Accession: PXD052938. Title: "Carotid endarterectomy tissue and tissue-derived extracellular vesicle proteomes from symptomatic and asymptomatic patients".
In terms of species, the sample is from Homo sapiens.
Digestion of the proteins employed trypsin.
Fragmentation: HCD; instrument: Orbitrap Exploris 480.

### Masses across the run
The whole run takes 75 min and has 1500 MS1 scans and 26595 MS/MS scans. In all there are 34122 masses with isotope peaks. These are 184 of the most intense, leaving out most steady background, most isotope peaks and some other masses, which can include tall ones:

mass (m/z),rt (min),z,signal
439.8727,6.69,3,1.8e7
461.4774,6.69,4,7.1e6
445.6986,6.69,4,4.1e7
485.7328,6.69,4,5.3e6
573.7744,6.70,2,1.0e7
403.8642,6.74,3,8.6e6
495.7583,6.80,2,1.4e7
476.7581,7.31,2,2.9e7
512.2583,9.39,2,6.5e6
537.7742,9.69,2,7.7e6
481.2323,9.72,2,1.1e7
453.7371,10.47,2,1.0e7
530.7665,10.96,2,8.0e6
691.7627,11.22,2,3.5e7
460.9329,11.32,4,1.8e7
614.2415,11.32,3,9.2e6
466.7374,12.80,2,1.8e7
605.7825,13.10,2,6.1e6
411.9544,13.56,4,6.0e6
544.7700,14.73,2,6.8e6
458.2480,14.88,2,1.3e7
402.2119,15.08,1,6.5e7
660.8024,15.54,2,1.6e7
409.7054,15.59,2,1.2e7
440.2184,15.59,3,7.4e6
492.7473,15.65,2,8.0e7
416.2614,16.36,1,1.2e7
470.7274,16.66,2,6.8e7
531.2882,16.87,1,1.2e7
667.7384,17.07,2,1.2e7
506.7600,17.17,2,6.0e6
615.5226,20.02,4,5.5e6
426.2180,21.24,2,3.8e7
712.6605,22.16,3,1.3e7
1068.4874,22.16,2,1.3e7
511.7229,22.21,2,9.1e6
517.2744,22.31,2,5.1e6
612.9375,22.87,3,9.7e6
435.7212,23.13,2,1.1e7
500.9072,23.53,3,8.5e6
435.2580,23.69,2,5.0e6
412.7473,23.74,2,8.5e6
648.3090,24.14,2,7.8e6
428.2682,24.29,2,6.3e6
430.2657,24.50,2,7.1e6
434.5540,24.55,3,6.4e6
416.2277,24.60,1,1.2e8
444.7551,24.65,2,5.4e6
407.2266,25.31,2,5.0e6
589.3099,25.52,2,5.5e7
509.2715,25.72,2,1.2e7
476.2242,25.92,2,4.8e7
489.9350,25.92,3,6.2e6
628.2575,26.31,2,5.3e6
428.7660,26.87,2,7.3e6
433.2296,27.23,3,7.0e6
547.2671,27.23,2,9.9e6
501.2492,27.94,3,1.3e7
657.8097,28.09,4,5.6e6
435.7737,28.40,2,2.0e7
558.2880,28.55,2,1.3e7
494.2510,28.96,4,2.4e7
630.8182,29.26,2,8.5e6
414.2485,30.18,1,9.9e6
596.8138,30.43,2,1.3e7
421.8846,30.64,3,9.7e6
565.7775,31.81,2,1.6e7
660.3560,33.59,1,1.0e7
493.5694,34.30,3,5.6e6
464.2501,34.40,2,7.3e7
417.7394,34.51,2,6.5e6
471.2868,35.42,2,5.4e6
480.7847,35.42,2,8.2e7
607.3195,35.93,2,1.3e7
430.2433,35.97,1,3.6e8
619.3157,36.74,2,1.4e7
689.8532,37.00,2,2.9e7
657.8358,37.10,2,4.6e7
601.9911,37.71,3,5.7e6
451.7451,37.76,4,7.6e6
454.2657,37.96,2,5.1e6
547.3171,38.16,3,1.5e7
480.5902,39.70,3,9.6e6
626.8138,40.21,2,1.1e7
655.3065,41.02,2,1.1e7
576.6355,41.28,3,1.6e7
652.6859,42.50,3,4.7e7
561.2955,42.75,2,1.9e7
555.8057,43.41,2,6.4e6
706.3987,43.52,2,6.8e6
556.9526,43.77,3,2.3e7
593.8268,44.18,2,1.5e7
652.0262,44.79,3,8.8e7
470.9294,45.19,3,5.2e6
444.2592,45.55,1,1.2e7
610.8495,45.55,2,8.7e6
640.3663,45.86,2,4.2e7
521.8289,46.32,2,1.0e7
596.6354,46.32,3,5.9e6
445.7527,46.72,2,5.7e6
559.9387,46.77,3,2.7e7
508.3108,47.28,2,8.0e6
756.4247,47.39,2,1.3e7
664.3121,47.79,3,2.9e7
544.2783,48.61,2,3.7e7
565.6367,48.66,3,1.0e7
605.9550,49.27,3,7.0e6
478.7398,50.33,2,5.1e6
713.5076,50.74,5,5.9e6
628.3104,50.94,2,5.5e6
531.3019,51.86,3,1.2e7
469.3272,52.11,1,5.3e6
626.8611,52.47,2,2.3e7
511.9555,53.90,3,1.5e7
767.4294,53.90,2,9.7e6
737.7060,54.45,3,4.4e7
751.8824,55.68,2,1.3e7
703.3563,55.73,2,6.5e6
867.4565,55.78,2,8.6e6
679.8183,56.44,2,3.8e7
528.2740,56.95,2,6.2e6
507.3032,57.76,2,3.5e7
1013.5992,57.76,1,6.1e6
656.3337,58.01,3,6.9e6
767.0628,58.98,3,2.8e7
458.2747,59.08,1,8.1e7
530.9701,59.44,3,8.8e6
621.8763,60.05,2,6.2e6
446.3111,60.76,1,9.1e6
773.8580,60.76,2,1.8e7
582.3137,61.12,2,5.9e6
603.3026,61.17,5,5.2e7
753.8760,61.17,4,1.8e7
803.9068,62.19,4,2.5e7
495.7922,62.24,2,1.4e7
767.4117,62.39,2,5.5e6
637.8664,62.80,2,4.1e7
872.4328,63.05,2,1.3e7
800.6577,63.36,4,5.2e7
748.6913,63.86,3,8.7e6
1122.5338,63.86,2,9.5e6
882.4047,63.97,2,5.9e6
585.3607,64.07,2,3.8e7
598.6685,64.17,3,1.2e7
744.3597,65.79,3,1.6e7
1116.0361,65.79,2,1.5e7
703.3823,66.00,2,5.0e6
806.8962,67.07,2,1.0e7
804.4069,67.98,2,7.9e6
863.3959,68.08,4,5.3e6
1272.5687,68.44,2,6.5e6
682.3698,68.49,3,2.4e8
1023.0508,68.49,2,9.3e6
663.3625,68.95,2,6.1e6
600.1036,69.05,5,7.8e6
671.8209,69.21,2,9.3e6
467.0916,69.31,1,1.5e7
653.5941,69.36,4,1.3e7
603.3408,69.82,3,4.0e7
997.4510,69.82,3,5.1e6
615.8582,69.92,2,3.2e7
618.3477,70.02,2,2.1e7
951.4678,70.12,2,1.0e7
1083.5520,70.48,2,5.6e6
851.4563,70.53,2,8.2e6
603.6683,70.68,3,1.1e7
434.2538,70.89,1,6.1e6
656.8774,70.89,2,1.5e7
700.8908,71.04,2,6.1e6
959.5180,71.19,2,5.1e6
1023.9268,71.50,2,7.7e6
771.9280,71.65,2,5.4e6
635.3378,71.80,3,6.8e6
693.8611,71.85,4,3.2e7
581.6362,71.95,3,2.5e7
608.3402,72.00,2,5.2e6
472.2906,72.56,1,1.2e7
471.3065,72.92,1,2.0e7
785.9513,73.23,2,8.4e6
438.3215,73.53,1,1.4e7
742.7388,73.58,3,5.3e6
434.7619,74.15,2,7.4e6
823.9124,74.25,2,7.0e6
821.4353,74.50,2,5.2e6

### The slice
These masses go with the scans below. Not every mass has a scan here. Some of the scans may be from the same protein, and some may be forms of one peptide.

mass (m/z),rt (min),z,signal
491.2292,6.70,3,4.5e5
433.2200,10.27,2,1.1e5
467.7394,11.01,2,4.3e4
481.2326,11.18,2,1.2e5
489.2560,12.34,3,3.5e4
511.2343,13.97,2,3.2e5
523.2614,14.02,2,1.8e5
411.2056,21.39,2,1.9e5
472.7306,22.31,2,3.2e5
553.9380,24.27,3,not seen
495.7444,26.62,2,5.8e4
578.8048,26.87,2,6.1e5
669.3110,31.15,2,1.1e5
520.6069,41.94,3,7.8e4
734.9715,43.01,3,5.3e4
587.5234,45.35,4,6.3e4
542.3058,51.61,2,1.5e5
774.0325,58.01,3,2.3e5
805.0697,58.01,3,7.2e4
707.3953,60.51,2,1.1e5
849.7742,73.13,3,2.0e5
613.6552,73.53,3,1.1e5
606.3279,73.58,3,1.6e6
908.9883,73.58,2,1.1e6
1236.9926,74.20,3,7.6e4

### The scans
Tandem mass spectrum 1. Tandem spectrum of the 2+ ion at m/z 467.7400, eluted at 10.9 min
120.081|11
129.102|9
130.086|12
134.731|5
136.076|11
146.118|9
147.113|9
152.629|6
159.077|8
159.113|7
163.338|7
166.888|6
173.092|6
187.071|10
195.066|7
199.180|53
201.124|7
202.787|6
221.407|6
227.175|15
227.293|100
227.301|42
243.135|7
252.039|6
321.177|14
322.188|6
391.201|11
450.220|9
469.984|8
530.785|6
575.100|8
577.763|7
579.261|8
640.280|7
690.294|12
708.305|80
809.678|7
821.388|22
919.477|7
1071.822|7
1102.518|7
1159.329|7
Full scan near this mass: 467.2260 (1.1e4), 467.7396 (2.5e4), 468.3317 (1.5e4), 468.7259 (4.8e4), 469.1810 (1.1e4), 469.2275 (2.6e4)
Labelled peaks:
* 129.102 = y1-H2O
* 130.086 = y1-NH3
* 147.113 = y1
* 199.180 = a2
* 227.175 = b2
* 321.177 = y3
* 450.220 = y4
* 579.261 = y5
* 690.294 = y6-H2O
* 708.305 = y6
* 821.388 = y7
Hits:
#1 LLEEESSK, probability 99%

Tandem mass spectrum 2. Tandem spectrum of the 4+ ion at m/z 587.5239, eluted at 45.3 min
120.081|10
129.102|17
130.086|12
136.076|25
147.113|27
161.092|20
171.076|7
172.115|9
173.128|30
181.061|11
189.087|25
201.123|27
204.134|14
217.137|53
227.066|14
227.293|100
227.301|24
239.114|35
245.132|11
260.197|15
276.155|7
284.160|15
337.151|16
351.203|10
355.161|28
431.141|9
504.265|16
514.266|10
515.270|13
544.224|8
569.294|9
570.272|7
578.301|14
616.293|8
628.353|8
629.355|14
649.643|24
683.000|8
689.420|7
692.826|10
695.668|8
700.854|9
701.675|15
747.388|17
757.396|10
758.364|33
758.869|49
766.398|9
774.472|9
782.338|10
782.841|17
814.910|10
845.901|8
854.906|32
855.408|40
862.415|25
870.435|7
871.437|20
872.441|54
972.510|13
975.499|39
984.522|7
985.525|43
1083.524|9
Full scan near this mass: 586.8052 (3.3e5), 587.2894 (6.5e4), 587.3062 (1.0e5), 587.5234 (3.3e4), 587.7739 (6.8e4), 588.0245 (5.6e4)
Labelled peaks:
* 129.102 = y1-H2O
* 130.086 = y1-NH3
* 136.076 = Y immonium
* 147.113 = y1
* 227.066 = b2-H2O
* 260.197 = y2
* 504.265 = y4
* 570.272 = y14^3
* 649.643 = y16^3
* 701.675 = y18^3
* 766.398 = y6
* 782.338 = b14-H2O^2
* 782.841 = b14-H2O^2 13C
* 845.901 = y14-H2O^2
* 854.906 = y14^2
* 855.408 = y14^2 13C
* 1083.524 = y9
Hits:
#1 EN(deam)GVTHPIDYHTTDYVDEIK, probability 85%

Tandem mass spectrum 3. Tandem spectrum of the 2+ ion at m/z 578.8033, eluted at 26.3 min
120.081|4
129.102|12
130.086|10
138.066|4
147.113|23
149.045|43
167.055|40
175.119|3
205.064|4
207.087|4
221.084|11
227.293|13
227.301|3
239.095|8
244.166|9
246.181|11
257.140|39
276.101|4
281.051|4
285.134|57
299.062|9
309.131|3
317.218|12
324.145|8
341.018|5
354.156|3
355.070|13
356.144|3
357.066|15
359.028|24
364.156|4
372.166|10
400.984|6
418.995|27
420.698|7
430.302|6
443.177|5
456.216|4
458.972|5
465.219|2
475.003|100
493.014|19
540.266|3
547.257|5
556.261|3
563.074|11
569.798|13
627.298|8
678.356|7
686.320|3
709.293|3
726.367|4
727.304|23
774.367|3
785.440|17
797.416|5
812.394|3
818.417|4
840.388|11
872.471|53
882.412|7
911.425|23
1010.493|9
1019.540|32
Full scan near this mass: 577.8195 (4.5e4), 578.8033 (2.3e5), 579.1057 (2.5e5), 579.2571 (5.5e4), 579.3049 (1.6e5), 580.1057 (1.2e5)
Labelled peaks:
* 120.081 = F immonium
* 129.102 = y1-H2O
* 130.086 = y1-NH3
* 147.113 = y1
* 246.181 = y2
* 257.140 = a2
* 285.134 = b2
* 317.218 = y3
* 354.156 = b3-H2O
* 356.144 = PEE internal
* 364.156 = b6^2
* 372.166 = b3
* 420.698 = b7^2
* 430.302 = y4
* 443.177 = SPEE internal
* 456.216 = b8^2
* 540.266 = PEEIA internal
* 569.798 = precursor-H2O^2
* 709.293 = b6-H2O
* 727.304 = b6
* 785.440 = y7
* 812.394 = a7
* 840.388 = b7
* 872.471 = y8
* 911.425 = b8
* 1010.493 = b9
* 1019.540 = y9
Hits:
#1 HFSPEEIAVK, probability 99%

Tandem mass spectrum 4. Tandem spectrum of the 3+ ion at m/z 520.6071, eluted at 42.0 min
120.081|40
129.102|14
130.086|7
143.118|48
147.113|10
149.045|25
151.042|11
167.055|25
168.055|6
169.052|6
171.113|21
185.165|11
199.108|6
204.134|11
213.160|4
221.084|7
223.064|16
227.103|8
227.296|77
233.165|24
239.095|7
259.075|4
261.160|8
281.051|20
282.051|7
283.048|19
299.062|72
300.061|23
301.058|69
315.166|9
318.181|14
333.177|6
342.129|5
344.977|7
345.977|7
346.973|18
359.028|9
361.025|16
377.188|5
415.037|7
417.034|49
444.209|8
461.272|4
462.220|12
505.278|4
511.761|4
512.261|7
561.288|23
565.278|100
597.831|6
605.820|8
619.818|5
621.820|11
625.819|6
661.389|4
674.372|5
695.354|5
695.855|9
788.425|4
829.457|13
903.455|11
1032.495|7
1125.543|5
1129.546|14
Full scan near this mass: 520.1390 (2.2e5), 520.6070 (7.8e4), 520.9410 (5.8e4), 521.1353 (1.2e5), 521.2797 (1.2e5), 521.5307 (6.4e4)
Labelled peaks:
* 120.081 = F immonium
* 129.102 = y1-H2O
* 130.086 = y1-NH3
* 143.118 = a2
* 147.113 = y1
* 171.113 = b2
* 318.181 = b3
* 342.129 = PED internal
* 565.278 = y9^2
* 621.820 = y10^2
* 695.354 = y11^2
* 788.425 = y6
* 903.455 = y7
* 1032.495 = y8
* 1129.546 = y9
Hits:
#1 GLFLPEDENLREK, probability 99%

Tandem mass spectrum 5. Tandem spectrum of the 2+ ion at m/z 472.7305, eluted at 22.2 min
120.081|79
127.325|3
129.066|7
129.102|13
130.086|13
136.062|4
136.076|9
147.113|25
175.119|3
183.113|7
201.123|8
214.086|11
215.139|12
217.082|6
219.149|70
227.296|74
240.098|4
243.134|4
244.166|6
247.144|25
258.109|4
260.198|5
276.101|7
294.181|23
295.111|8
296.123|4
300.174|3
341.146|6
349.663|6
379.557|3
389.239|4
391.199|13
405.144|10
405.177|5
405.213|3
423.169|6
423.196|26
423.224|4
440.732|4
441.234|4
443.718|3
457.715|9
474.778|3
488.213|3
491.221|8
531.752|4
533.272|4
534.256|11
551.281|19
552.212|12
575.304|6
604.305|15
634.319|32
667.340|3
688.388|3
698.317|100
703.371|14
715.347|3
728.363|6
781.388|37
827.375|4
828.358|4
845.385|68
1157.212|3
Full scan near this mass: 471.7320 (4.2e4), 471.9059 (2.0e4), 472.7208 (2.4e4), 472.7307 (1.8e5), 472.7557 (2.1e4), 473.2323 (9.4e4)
Labelled peaks:
* 120.081 = F immonium
* 129.102 = y1-H2O
* 130.086 = y1-NH3
* 147.113 = y1
* 219.149 = a2
* 240.098 = QE-H2O internal
* 247.144 = b2
* 258.109 = QE internal
* 276.101 = M(ox)Q internal
* 294.181 = y2
* 295.111 = FM(ox) internal
* 341.146 = y5-NH3^2
* 349.663 = y5^2
* 391.199 = y6-CH4SO^2
* 405.144 = M(ox)QE internal
* 405.177 = QEF internal
* 405.213 = y3-H2O
* 423.169 = FM(ox)Q internal
* 423.196 = y6^2
* 423.224 = y3
* 440.732 = precursor-CH4SO^2
* 441.234 = precursor-CH4SO^2 13C
* 533.272 = y4-H2O
* 534.256 = y4-NH3
* 551.281 = y4
* 552.212 = FM(ox)QE internal
* 634.319 = y5-CH4SO
* 698.317 = y5
* 781.388 = y6-CH4SO
* 827.375 = y6-H2O
* 828.358 = y6-NH3
* 845.385 = y6
Hits:
#1 VFM(ox)QEFK, probability 99%

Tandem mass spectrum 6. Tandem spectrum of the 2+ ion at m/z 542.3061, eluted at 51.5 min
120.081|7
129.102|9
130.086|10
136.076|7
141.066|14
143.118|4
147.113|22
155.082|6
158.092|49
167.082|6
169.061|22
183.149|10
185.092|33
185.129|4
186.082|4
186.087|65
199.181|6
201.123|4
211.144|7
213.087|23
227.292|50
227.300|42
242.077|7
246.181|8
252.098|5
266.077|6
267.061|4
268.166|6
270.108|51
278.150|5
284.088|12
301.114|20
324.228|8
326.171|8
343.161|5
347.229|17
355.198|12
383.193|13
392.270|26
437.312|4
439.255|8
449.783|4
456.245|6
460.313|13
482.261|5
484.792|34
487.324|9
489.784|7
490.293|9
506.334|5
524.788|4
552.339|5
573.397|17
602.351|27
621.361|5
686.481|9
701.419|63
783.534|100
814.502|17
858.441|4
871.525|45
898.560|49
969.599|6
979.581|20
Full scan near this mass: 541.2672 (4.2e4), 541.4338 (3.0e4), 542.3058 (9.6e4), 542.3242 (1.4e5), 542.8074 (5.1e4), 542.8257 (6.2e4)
Labelled peaks:
* 129.102 = y1-H2O
* 130.086 = y1-NH3
* 147.113 = y1
* 185.092 = a2
* 213.087 = b2
* 246.181 = y2
* 252.098 = b3-H2O
* 268.166 = PGL internal
* 270.108 = b3
* 343.161 = VDQ internal
* 355.198 = a4
* 383.193 = b4
* 456.245 = LVDQ internal
* 482.261 = b5
* 484.792 = y9^2
* 487.324 = y4
* 602.351 = y5
* 701.419 = y6
* 814.502 = y7
* 871.525 = y8
Hits:
#1 DPGLVDQLVK, probability 99%
Probably co-isolated: NADPILISLK, charge 2, m/z 542.32; its peaks: b2 186.087, b3 301.114, y3 347.229, y4 460.313, y5 573.397, y6 686.481, y7 783.534, y8 898.560, y9 969.599

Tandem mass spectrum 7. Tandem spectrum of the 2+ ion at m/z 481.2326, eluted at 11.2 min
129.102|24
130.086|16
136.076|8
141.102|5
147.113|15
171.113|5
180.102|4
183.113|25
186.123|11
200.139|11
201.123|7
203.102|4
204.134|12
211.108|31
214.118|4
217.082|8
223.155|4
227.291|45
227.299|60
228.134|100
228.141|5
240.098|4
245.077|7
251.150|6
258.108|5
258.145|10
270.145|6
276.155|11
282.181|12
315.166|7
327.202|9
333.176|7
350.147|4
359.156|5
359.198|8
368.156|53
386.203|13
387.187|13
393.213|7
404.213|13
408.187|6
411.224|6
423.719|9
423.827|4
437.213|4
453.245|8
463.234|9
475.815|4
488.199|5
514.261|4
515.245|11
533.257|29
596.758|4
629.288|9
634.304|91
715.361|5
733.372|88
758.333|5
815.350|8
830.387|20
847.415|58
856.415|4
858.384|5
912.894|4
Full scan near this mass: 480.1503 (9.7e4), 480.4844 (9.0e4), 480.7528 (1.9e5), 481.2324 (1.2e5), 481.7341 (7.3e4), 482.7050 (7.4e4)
Labelled peaks:
* 129.102 = y1-H2O
* 130.086 = y1-NH3
* 147.113 = y1
* 201.123 = a2
* 211.108 = b2-H2O
* 258.145 = y2-H2O
* 276.155 = y2
* 315.166 = y3-H2O
* 333.176 = y3
* 423.719 = y7^2
* 514.261 = b4
* 629.288 = b5
* 815.350 = b7
Hits:
#1 N(deam)LREDGEK, probability 90%

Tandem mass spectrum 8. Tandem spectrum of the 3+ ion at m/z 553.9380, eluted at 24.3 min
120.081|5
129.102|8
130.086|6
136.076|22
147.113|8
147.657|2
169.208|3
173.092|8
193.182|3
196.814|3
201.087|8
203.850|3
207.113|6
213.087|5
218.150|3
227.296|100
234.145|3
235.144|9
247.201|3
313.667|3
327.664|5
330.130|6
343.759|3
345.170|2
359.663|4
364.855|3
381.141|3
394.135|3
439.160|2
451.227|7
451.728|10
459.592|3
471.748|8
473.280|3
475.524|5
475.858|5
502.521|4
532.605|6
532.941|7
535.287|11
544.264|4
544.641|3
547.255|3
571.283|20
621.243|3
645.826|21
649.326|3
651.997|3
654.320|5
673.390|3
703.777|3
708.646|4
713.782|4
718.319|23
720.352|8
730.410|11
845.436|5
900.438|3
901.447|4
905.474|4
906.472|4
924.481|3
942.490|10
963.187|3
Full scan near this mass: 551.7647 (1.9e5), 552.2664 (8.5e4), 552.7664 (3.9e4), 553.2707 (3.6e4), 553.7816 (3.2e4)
Labelled peaks:
* 129.102 = y1-H2O
* 130.086 = y1-NH3
* 147.113 = y1
* 218.150 = y2
* 359.663 = b6^2
* 471.748 = y10^2
* 532.605 = precursor-CH4SO^3
* 532.941 = precursor-CH4SO^3 13C
* 571.283 = b5
* 654.320 = b6-CH4SO
* 673.390 = y7
* 718.319 = b6
* 730.410 = y8
* 845.436 = y9
* 924.481 = y10-H2O
* 942.490 = y10
Hits:
#1 ERDLGM(ox)PDGEAALAAK, probability 90%

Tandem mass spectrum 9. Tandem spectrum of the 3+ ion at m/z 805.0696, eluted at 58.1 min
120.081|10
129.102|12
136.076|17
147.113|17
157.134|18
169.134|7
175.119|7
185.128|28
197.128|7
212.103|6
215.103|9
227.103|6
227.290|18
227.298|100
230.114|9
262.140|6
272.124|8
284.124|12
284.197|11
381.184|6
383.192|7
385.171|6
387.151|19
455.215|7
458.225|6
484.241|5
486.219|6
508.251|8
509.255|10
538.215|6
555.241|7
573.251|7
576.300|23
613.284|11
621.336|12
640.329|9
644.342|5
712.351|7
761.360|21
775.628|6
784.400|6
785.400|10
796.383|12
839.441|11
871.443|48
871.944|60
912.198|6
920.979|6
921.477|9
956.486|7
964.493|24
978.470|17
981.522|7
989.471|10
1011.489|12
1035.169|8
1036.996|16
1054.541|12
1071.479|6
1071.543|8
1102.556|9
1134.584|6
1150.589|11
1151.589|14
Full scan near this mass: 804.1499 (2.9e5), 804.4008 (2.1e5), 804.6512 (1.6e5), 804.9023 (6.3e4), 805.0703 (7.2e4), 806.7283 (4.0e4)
Labelled peaks:
* 175.119 = y1
* 272.124 = b3
* 381.184 = y6^2
* 387.151 = b4
* 455.215 = PEVE internal
* 458.225 = a5
* 486.219 = b5
* 555.241 = b6-H2O
* 573.251 = b6
* 640.329 = PEVEGK internal
* 644.342 = y11^2
* 761.360 = y6
* 839.441 = y15-CH4SO^2
* 871.443 = y15^2
* 871.944 = y15^2 13C
* 920.979 = y16^2
* 921.477 = y16^2 13C
* 964.493 = y17^2
* 989.471 = y8
* 1071.543 = y19^2
* 1102.556 = y9
Hits:
#1 GDVDVSVPEVEGKLEVPDM(ox)NIR, probability 90%

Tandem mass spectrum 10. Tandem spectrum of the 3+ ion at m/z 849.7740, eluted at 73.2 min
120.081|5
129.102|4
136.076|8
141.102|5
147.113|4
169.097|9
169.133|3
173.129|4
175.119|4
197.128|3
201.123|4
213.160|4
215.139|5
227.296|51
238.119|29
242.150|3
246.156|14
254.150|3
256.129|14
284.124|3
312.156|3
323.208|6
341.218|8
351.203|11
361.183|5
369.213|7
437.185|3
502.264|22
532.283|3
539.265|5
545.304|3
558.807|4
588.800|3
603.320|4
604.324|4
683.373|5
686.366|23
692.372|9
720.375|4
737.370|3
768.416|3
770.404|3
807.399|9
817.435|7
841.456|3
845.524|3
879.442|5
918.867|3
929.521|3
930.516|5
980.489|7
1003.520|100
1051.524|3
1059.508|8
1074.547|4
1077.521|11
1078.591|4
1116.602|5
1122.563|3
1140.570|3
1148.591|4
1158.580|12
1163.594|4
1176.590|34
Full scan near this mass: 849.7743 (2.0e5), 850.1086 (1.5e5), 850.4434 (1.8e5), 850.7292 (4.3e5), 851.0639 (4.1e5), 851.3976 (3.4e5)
Labelled peaks:
* 120.081 = F immonium
* 136.076 = Y immonium
* 141.102 = PA-CO internal
* 169.097 = PA internal
* 169.133 = VP-CO internal
* 173.129 = a2
* 175.119 = y1
* 197.128 = VP internal
* 201.123 = b2
* 238.119 = PAS-H2O internal
* 246.156 = y2
* 254.150 = b3-H2O
* 256.129 = PAS internal
* 312.156 = PVD internal
* 361.183 = y3
* 369.213 = PASL internal
* 502.264 = y9^2
* 545.304 = y5
* 558.807 = y10^2
* 683.373 = b8
* 686.366 = y13^2
* 692.372 = y6
* 770.404 = b9
* 807.399 = y7
* 1003.520 = y9
* 1059.508 = b12-H2O
* 1077.521 = b12
* 1116.602 = y10
* 1148.591 = a13
* 1158.580 = b13-H2O
* 1176.590 = b13
Hits:
#1 VTASGPGLSSYGVPASLPVDFAIDAR, probability 99%
Probably co-isolated: LC(cam)YVALDFEQEMATAASSSSLEK, charge 3, m/z 850.73; its peaks: y1 147.113, b3 437.185, b6 720.375, y7 737.370, y9 879.442, y10 980.489, y11 1051.524

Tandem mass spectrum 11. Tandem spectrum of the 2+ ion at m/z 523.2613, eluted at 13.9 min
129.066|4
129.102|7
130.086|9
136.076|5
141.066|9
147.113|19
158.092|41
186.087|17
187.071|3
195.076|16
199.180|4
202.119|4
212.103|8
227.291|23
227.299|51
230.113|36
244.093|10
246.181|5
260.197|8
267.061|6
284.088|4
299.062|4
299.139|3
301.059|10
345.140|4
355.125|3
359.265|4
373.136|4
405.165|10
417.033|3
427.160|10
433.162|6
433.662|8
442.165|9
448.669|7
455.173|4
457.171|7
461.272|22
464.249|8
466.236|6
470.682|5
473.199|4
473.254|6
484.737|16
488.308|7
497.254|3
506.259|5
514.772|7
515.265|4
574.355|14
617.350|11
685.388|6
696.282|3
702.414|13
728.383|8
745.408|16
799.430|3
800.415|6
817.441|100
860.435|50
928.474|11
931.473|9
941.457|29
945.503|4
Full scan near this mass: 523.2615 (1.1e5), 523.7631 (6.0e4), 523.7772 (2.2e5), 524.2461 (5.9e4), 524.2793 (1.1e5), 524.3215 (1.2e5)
Labelled peaks:
* 129.102 = y1-H2O
* 130.086 = y1-NH3
* 147.113 = y1
* 158.092 = a2
* 186.087 = b2
* 246.181 = y2
* 284.088 = b3-NH3
* 355.125 = DQE-H2O internal
* 359.265 = y3
* 373.136 = DQE internal
* 466.236 = y8^2
* 488.308 = y4
* 617.350 = y5
* 728.383 = y6-NH3
* 745.408 = y6
* 860.435 = y7
* 931.473 = y8
Hits:
#1 NADQEELVK, probability 99%
Probably co-isolated: TQDQISNIK, charge 2, m/z 523.78; its peaks: b2 230.113, y2 260.197, b3 345.140, y4 461.272, b4 473.199, y5 574.355, y6 702.414, y7 817.441, y8 945.503

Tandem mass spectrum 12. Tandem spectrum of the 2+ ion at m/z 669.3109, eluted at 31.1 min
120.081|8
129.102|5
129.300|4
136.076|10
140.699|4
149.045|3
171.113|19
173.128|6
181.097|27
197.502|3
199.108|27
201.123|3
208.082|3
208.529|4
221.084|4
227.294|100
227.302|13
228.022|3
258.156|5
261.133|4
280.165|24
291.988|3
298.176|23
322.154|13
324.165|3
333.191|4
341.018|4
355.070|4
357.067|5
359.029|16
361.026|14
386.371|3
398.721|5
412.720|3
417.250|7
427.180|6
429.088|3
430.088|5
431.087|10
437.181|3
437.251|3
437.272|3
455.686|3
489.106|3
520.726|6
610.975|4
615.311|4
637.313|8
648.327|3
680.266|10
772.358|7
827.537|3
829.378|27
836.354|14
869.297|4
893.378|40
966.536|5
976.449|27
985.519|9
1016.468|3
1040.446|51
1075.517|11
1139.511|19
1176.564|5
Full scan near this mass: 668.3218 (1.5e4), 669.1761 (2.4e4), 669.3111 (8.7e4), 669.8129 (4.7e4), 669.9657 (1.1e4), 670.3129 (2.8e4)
Labelled peaks:
* 120.081 = F immonium
* 171.113 = a2
* 173.128 = TV-CO internal
* 181.097 = b2-H2O
* 199.108 = b2
* 201.123 = TV internal
* 258.156 = y2-CH4SO
* 280.165 = b3-H2O
* 298.176 = b3
* 322.154 = y2
* 437.181 = y3
* 520.726 = y9^2
* 637.313 = precursor-CH4SO^2
* 680.266 = y5
* 772.358 = y7-CH4SO
* 829.378 = y8-CH4SO
* 836.354 = y7
* 893.378 = y8
* 976.449 = y9-CH4SO
* 1016.468 = b10
* 1040.446 = y9
* 1075.517 = y10-CH4SO
* 1139.511 = y10
* 1176.564 = y11-CH4SO
Hits:
#1 PTVFGGVQDDM(ox)R, probability 99%

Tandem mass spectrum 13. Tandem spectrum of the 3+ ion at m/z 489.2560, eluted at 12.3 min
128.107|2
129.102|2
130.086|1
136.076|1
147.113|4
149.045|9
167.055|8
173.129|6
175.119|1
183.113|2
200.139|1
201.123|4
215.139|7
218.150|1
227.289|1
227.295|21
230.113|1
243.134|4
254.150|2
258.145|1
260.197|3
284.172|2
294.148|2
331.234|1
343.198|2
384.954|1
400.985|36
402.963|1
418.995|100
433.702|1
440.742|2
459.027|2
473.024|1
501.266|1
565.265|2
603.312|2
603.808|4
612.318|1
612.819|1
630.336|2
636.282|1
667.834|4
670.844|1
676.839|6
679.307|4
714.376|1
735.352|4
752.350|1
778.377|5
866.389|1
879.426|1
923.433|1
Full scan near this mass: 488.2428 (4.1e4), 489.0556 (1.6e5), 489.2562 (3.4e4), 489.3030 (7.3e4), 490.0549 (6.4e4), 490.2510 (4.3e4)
Labelled peaks:
* 129.102 = y1-H2O
* 130.086 = y1-NH3
* 147.113 = y1
* 215.139 = a2
* 243.134 = b2
* 284.172 = y2
* 343.198 = a3
* 440.742 = y7^2
* 603.312 = y10-H2O^2
* 603.808 = y10-NH3^2
* 612.318 = y10^2
* 612.819 = y10^2 13C
* 630.336 = y5
* 667.834 = y11-H2O^2
* 676.839 = y11^2
Hits:
#1 IEQSQHLFQAHK, probability 90%

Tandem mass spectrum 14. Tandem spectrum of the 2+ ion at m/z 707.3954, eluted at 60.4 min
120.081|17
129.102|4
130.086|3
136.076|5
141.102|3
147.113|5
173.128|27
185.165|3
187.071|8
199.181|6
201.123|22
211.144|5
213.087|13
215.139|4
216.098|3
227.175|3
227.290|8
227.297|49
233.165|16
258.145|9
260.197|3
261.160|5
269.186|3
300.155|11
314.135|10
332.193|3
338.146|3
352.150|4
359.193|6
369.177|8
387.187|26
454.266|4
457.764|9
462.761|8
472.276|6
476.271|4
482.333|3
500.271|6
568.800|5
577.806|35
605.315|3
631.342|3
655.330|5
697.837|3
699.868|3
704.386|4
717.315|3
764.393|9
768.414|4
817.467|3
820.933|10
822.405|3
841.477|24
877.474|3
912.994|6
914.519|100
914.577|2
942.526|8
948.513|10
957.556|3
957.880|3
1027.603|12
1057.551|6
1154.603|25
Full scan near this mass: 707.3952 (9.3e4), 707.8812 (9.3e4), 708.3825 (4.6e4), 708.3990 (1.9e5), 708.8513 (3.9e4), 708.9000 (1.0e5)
Labelled peaks:
* 129.102 = y1-H2O
* 130.086 = y1-NH3
* 147.113 = y1
* 173.128 = a2
* 187.071 = GE internal
* 201.123 = b2
* 211.144 = IP internal
* 258.145 = b3
* 260.197 = y2
* 300.155 = LGE internal
* 359.193 = a4
* 369.177 = b4-H2O
* 387.187 = b4
* 457.764 = y8^2
* 472.276 = a5
* 476.271 = y4
* 500.271 = b5
* 605.315 = y5
* 655.330 = PIVESE internal
* 704.386 = y6
* 817.467 = y7
* 914.519 = y8
* 1027.603 = y9
* 1154.603 = b11
Hits:
#1 SLGEIPIVESEIK, probability 99%
Probably co-isolated: LFPDTPLALDANK, charge 2, m/z 707.88; its peaks: b2 261.160, y3 332.193, y6 631.342, y8 841.477, y9 942.526, y10 1057.551

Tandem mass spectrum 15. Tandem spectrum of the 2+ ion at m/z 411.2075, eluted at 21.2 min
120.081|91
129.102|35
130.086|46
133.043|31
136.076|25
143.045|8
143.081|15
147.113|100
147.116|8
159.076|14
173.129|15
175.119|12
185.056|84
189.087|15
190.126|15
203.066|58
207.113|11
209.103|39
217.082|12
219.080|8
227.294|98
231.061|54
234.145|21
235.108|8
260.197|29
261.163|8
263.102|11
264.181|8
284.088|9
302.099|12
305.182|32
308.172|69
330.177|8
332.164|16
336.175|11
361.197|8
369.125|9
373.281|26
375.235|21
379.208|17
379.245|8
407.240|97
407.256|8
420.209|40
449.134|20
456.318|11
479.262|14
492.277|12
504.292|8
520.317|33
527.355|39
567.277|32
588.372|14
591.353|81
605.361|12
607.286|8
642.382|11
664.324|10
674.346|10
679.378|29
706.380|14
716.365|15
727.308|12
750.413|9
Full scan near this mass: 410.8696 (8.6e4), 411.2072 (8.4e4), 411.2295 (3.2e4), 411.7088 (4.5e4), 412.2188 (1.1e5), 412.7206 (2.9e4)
Labelled peaks:
* 129.102 = y1-H2O
* 130.086 = y1-NH3
* 147.113 = y1
* 203.066 = a2
* 231.061 = b2
* 260.197 = y2
* 284.088 = b3-H2O
* 302.099 = b3
* 332.164 = AM(ox)L internal
* 373.281 = y3
* 379.208 = precursor-CH4SO^2
* 449.134 = b4
* 456.318 = y4-CH4SO
* 520.317 = y4
* 527.355 = y5-CH4SO
* 591.353 = y5
* 642.382 = y6-CH4SO
* 706.380 = y6
Hits:
#1 DDAM(ox)LLK, probability 99%
Probably co-isolated: AHVVPC(cam)FDASK, charge 3, m/z 410.87; its peaks: b2 209.103, y2 234.145, y3 305.182, b3 308.172, b4 407.240, y4 420.209, b5 504.292, y5 567.277, b6 664.324, y6 727.308

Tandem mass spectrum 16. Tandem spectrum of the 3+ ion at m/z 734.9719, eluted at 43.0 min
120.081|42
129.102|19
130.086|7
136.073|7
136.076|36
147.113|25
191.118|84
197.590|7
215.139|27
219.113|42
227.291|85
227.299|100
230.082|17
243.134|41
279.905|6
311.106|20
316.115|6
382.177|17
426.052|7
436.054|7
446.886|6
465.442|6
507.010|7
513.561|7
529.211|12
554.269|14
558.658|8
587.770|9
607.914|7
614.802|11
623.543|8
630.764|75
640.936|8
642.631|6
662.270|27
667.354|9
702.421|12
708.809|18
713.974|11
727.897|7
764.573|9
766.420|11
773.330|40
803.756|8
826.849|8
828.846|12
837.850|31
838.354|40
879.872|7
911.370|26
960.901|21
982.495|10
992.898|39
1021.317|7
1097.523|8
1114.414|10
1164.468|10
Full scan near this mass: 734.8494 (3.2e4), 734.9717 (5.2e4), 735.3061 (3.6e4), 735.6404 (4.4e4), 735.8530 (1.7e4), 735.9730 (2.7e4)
Labelled peaks: none made
Hits: unknown

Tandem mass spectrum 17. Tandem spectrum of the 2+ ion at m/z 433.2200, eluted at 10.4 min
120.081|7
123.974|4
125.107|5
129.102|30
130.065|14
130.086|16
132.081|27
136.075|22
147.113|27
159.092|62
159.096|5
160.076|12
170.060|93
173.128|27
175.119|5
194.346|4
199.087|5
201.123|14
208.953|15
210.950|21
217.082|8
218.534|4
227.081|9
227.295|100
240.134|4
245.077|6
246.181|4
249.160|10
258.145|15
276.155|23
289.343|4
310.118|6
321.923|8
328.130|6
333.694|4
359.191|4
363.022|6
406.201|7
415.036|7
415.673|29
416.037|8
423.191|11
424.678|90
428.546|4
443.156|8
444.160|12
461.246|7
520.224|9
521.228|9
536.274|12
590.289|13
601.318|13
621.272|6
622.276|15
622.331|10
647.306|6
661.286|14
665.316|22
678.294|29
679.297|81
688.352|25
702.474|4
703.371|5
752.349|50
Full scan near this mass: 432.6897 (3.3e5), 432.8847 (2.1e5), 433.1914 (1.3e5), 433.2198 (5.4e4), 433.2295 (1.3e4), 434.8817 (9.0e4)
Labelled peaks:
* 129.102 = y1-H2O
* 130.086 = y1-NH3
* 147.113 = y1
* 173.128 = a2
* 201.123 = b2
* 258.145 = y2-H2O
* 276.155 = y2
* 359.191 = y3-CH4SO
* 423.191 = y3
* 536.274 = y4
* 590.289 = b5
* 601.318 = y5-CH4SO
* 647.306 = y5-H2O
* 665.316 = y5
* 688.352 = y6-CH4SO
* 752.349 = y6
Hits:
#1 LSEIM(ox)EK, probability 99%

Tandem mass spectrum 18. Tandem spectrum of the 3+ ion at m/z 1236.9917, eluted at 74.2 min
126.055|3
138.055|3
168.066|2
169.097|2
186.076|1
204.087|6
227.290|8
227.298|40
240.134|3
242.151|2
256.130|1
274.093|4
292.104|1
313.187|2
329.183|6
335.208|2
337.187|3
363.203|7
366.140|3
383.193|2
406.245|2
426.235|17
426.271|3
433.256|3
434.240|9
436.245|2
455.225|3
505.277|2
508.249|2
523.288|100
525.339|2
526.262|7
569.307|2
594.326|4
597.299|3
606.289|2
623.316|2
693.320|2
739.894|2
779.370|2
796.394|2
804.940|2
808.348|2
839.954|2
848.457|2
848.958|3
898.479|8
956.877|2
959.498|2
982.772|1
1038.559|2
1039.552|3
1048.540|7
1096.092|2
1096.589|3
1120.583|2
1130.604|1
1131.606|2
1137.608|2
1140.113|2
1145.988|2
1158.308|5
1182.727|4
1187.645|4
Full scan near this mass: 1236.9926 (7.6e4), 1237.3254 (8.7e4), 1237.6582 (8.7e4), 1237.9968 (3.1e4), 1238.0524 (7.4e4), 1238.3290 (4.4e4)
Labelled peaks:
* 169.097 = PA internal
* 240.134 = PAA internal
* 242.151 = IQ internal
* 256.130 = PAS internal
* 313.187 = IQA internal
* 329.183 = y4
* 337.187 = PPAA internal
* 363.203 = APPP internal
* 383.193 = VDPA internal
* 426.235 = y5
* 433.256 = b3
* 434.240 = PPPAA internal
* 455.225 = PASAQ internal
* 523.288 = y6
* 526.262 = PASAQA internal
* 569.307 = b11^2
* 594.326 = y7
* 804.940 = b16^2
* 848.457 = b17^2
* 848.958 = b17^2 13C
* 898.479 = b8
* 1039.552 = b21^2
* 1048.540 = y12
* 1096.092 = b22^2
* 1096.589 = b22^2 13C
* 1120.583 = b11-NH3
* 1130.604 = b23-H2O^2
* 1137.608 = b11
* 1187.645 = b24-NH3^2
Hits:
#1 YRLPPGVDPAAVTSALSPEGVLSIQAAPASAQAPPPAAA, probability 90%

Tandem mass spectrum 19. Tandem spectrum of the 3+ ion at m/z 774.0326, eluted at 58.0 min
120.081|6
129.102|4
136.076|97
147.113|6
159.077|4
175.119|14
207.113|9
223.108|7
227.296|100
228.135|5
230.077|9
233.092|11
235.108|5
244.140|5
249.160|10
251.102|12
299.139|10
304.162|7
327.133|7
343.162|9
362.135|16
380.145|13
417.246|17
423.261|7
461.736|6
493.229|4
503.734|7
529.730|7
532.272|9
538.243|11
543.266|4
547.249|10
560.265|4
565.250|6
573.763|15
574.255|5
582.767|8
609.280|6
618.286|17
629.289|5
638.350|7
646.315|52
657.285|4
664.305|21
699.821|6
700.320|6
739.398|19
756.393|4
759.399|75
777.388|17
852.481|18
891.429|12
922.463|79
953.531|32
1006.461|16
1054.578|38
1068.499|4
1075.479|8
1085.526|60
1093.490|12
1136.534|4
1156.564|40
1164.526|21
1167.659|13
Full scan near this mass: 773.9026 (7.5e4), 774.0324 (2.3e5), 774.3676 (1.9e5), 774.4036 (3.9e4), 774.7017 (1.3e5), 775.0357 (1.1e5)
Labelled peaks:
* 136.076 = Y immonium
* 159.077 = SA internal
* 175.119 = y1
* 207.113 = AY-CO internal
* 228.135 = LN internal
* 230.077 = ND internal
* 235.108 = AY internal
* 244.140 = b2
* 299.139 = YY-CO internal
* 304.162 = y2
* 327.133 = YY internal
* 343.162 = LND internal
* 417.246 = y3
* 461.736 = y7^2
* 503.734 = b8^2
* 532.272 = y4
* 538.243 = b9-H2O^2
* 543.266 = y8^2
* 547.249 = b9^2
* 573.763 = b10-H2O^2
* 574.255 = b10-NH3^2
* 582.767 = b10^2
* 609.280 = b11-H2O^2
* 618.286 = b11^2
* 629.289 = y5-NH3
* 646.315 = y5
* 664.305 = b5
* 699.821 = b12^2
* 700.320 = b12^2 13C
* 759.399 = y6
* 777.388 = b6
* 891.429 = b7
* 922.463 = y7
* 1006.461 = b8
* 1068.499 = y8-NH3
* 1075.479 = b9-H2O
* 1085.526 = y8
* 1093.490 = b9
* 1136.534 = a10
* 1156.564 = y9
* 1164.526 = b10
Hits:
#1 SREYQLNDSAAYYLNDLER, probability 99%

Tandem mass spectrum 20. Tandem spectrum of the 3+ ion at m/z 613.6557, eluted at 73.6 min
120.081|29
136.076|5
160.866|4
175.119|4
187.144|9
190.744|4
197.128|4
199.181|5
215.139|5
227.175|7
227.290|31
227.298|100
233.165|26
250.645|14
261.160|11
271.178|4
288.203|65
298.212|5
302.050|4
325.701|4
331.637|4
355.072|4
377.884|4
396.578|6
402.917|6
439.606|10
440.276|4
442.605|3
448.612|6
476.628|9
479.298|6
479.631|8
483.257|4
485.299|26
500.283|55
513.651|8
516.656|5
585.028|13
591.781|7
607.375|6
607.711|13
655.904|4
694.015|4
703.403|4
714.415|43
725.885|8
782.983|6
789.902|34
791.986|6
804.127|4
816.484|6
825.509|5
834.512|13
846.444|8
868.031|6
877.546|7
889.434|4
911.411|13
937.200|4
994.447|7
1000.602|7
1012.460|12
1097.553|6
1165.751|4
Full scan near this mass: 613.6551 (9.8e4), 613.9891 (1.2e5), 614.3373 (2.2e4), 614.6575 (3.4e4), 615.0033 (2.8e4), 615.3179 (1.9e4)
Labelled peaks:
* 120.081 = F immonium
* 175.119 = y1
* 187.144 = TI-CO internal
* 197.128 = TI-H2O internal
* 215.139 = TI internal
* 233.165 = a2
* 250.645 = y4^2
* 261.160 = b2
* 271.178 = y2-NH3
* 288.203 = y2
* 483.257 = y4-NH3
* 500.283 = y4
* 714.415 = y6
* 789.902 = y13^2
* 846.444 = y14^2
* 911.411 = b7
* 994.447 = b8-H2O
* 1012.460 = b8
Hits:
#1 FLEQELETITIPDLR, carrying a sodium ion in place of a proton (+21.982 Da) at an undetermined site, probability 90%

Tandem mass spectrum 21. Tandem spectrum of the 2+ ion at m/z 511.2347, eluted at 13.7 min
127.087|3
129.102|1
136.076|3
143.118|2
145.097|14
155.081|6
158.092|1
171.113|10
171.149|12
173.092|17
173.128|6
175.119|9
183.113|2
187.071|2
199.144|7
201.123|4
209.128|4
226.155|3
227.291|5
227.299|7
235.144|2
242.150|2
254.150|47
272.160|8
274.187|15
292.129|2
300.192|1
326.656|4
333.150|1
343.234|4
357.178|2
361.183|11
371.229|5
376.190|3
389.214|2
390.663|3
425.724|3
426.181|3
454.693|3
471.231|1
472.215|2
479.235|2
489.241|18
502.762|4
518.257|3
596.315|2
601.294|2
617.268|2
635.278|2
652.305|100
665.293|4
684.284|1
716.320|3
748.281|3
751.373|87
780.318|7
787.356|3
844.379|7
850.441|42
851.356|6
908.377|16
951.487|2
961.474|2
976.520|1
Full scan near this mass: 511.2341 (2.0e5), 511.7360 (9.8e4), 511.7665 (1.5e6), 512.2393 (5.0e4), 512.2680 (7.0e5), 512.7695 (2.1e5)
Labelled peaks:
* 158.092 = y1-NH3
* 175.119 = y1
* 333.150 = y5^2
* 357.178 = b3
* 665.293 = y5
Hits:
#1 QVETEEMR, probability 85%
Probably co-isolated: ATVVYQGER, charge 2, m/z 511.77; its peaks: b2 173.092, b3 272.160, y3 361.183, b4 371.229, y4 489.241, y5 652.305, y6 751.373, y7 850.441, y8 951.487

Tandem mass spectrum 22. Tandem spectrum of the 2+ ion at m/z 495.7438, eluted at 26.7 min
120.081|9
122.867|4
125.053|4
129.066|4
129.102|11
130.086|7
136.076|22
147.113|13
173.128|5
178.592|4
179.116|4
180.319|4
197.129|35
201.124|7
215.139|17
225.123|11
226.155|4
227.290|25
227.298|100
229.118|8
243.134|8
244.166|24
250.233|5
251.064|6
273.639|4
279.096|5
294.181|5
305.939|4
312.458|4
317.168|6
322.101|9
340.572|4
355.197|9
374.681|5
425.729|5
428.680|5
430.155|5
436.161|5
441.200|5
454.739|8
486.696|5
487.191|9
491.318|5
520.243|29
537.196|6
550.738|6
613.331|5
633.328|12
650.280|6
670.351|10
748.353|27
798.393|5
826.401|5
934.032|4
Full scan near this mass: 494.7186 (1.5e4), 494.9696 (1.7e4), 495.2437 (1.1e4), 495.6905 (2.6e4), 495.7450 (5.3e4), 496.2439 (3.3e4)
Labelled peaks:
* 129.102 = y1-H2O
* 130.086 = y1-NH3
* 147.113 = y1
* 215.139 = a2
* 225.123 = b2-H2O
* 226.155 = y2-H2O
* 243.134 = b2
* 244.166 = y2
* 317.168 = y5^2
* 355.197 = y3-H2O
* 374.681 = y6^2
* 520.243 = y4
* 633.328 = y5
* 748.353 = y6
Hits:
#1 ELDIM(ox)EPK, probability 99%

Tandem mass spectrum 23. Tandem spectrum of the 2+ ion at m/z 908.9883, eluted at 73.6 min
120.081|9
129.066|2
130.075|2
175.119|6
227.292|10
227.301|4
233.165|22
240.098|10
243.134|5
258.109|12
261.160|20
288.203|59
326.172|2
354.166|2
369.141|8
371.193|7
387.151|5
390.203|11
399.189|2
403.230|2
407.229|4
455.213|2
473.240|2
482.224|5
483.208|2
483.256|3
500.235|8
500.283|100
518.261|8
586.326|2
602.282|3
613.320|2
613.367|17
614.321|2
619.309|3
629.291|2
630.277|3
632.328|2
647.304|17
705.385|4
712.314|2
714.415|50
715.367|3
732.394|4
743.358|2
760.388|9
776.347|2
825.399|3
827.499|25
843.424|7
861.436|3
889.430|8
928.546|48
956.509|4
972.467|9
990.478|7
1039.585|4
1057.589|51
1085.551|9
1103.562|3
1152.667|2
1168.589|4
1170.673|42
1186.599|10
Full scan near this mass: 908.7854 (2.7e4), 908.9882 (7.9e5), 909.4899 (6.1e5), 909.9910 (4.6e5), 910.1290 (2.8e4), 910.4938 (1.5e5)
Against scan 20, the neutral mass is about 21.98 Da lighter. Recurring here: scan 20's b2, y1, y2, y4 and y6. Shifted by that mass: scan 20's b7 to 889.430, b8 to 990.478.
Labelled peaks:
* 120.081 = F immonium
* 175.119 = y1
* 233.165 = a2
* 240.098 = EQ-H2O internal
* 243.134 = LE internal
* 258.109 = EQ internal
* 261.160 = b2
* 288.203 = y2
* 326.172 = IPD internal
* 369.141 = EQE-H2O internal
* 371.193 = LEQ internal
* 387.151 = EQE internal
* 390.203 = b3
* 403.230 = y3
* 483.256 = y4-NH3
* 500.235 = LEQE internal
* 500.283 = y4
* 518.261 = b4
* 613.367 = y5
* 619.309 = a5
* 629.291 = b5-H2O
* 630.277 = b5-NH3
* 647.304 = b5
* 705.385 = y12-H2O^2
* 714.415 = y6
* 732.394 = a6
* 743.358 = b6-NH3
* 760.388 = b6
* 827.499 = y7
* 861.436 = a7
* 889.430 = b7
* 928.546 = y8
* 972.467 = b8-H2O
* 990.478 = b8
* 1039.585 = y9-H2O
* 1057.589 = y9
* 1085.551 = b9-H2O
* 1103.562 = b9
* 1152.667 = y10-H2O
* 1170.673 = y10
* 1186.599 = b10-H2O
Hits:
#1 FLEQELETITIPDLR, probability 99%

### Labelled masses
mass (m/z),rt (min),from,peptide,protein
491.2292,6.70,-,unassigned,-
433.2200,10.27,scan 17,LSEIM(ox)EK,AK1
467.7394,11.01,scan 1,LLEEESSK,SWAP70
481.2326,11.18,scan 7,N(deam)LREDGEK,GNAI2 (or a close relative)
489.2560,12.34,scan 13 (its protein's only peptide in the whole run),IEQSQHLFQAHK,ARFIP1 (rests on one peptide)
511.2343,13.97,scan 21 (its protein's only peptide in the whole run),QVETEEMR,WNK3 (rests on one peptide)
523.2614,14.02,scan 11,NADQEELVK,COL6A3
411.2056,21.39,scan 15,DDAM(ox)LLK,HSPD1
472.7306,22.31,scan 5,VFM(ox)QEFK,ARPC2
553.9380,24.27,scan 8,ERDLGM(ox)PDGEAALAAK,KANK2
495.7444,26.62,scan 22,ELDIM(ox)EPK,PSMD2
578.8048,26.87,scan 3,HFSPEEIAVK,HSPB6
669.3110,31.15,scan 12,PTVFGGVQDDM(ox)R,ALDH1B1
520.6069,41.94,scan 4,GLFLPEDENLREK,ASPH
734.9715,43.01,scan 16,unassigned,-
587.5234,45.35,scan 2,EN(deam)GVTHPIDYHTTDYVDEIK,VAT1
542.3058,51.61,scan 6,DPGLVDQLVK,SARS1
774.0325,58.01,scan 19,SREYQLNDSAAYYLNDLER,GNAI2
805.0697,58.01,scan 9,GDVDVSVPEVEGKLEVPDM(ox)NIR,AHNAK
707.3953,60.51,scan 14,SLGEIPIVESEIK,COPB1
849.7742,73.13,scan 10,VTASGPGLSSYGVPASLPVDFAIDAR,FLNB
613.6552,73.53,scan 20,"FLEQELETITIPDLR and a sodium ion in place of a proton (+21.982 Da), position not fixed by the fragments",PLTP
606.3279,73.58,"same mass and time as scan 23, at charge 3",FLEQELETITIPDLR,PLTP
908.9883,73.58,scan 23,FLEQELETITIPDLR,PLTP
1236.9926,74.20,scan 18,YRLPPGVDPAAVTSALSPEGVLSIQAAPASAQAPPPAAA,HSPB6

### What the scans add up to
- Scans 3 and 18: 2 peptides of Heat shock protein beta-6 (HSPB6, O14558). These scans cover residues 82-91 and 121-159 of its 160 residues.
- Scans 7 and 19: 2 peptides of Guanine nucleotide-binding protein G(i) subunit alpha-2 (GNAI2, P04899). These scans cover residues 22-29 and 144-162 of its 355 residues. 1 of the peptides could also come from a close relative.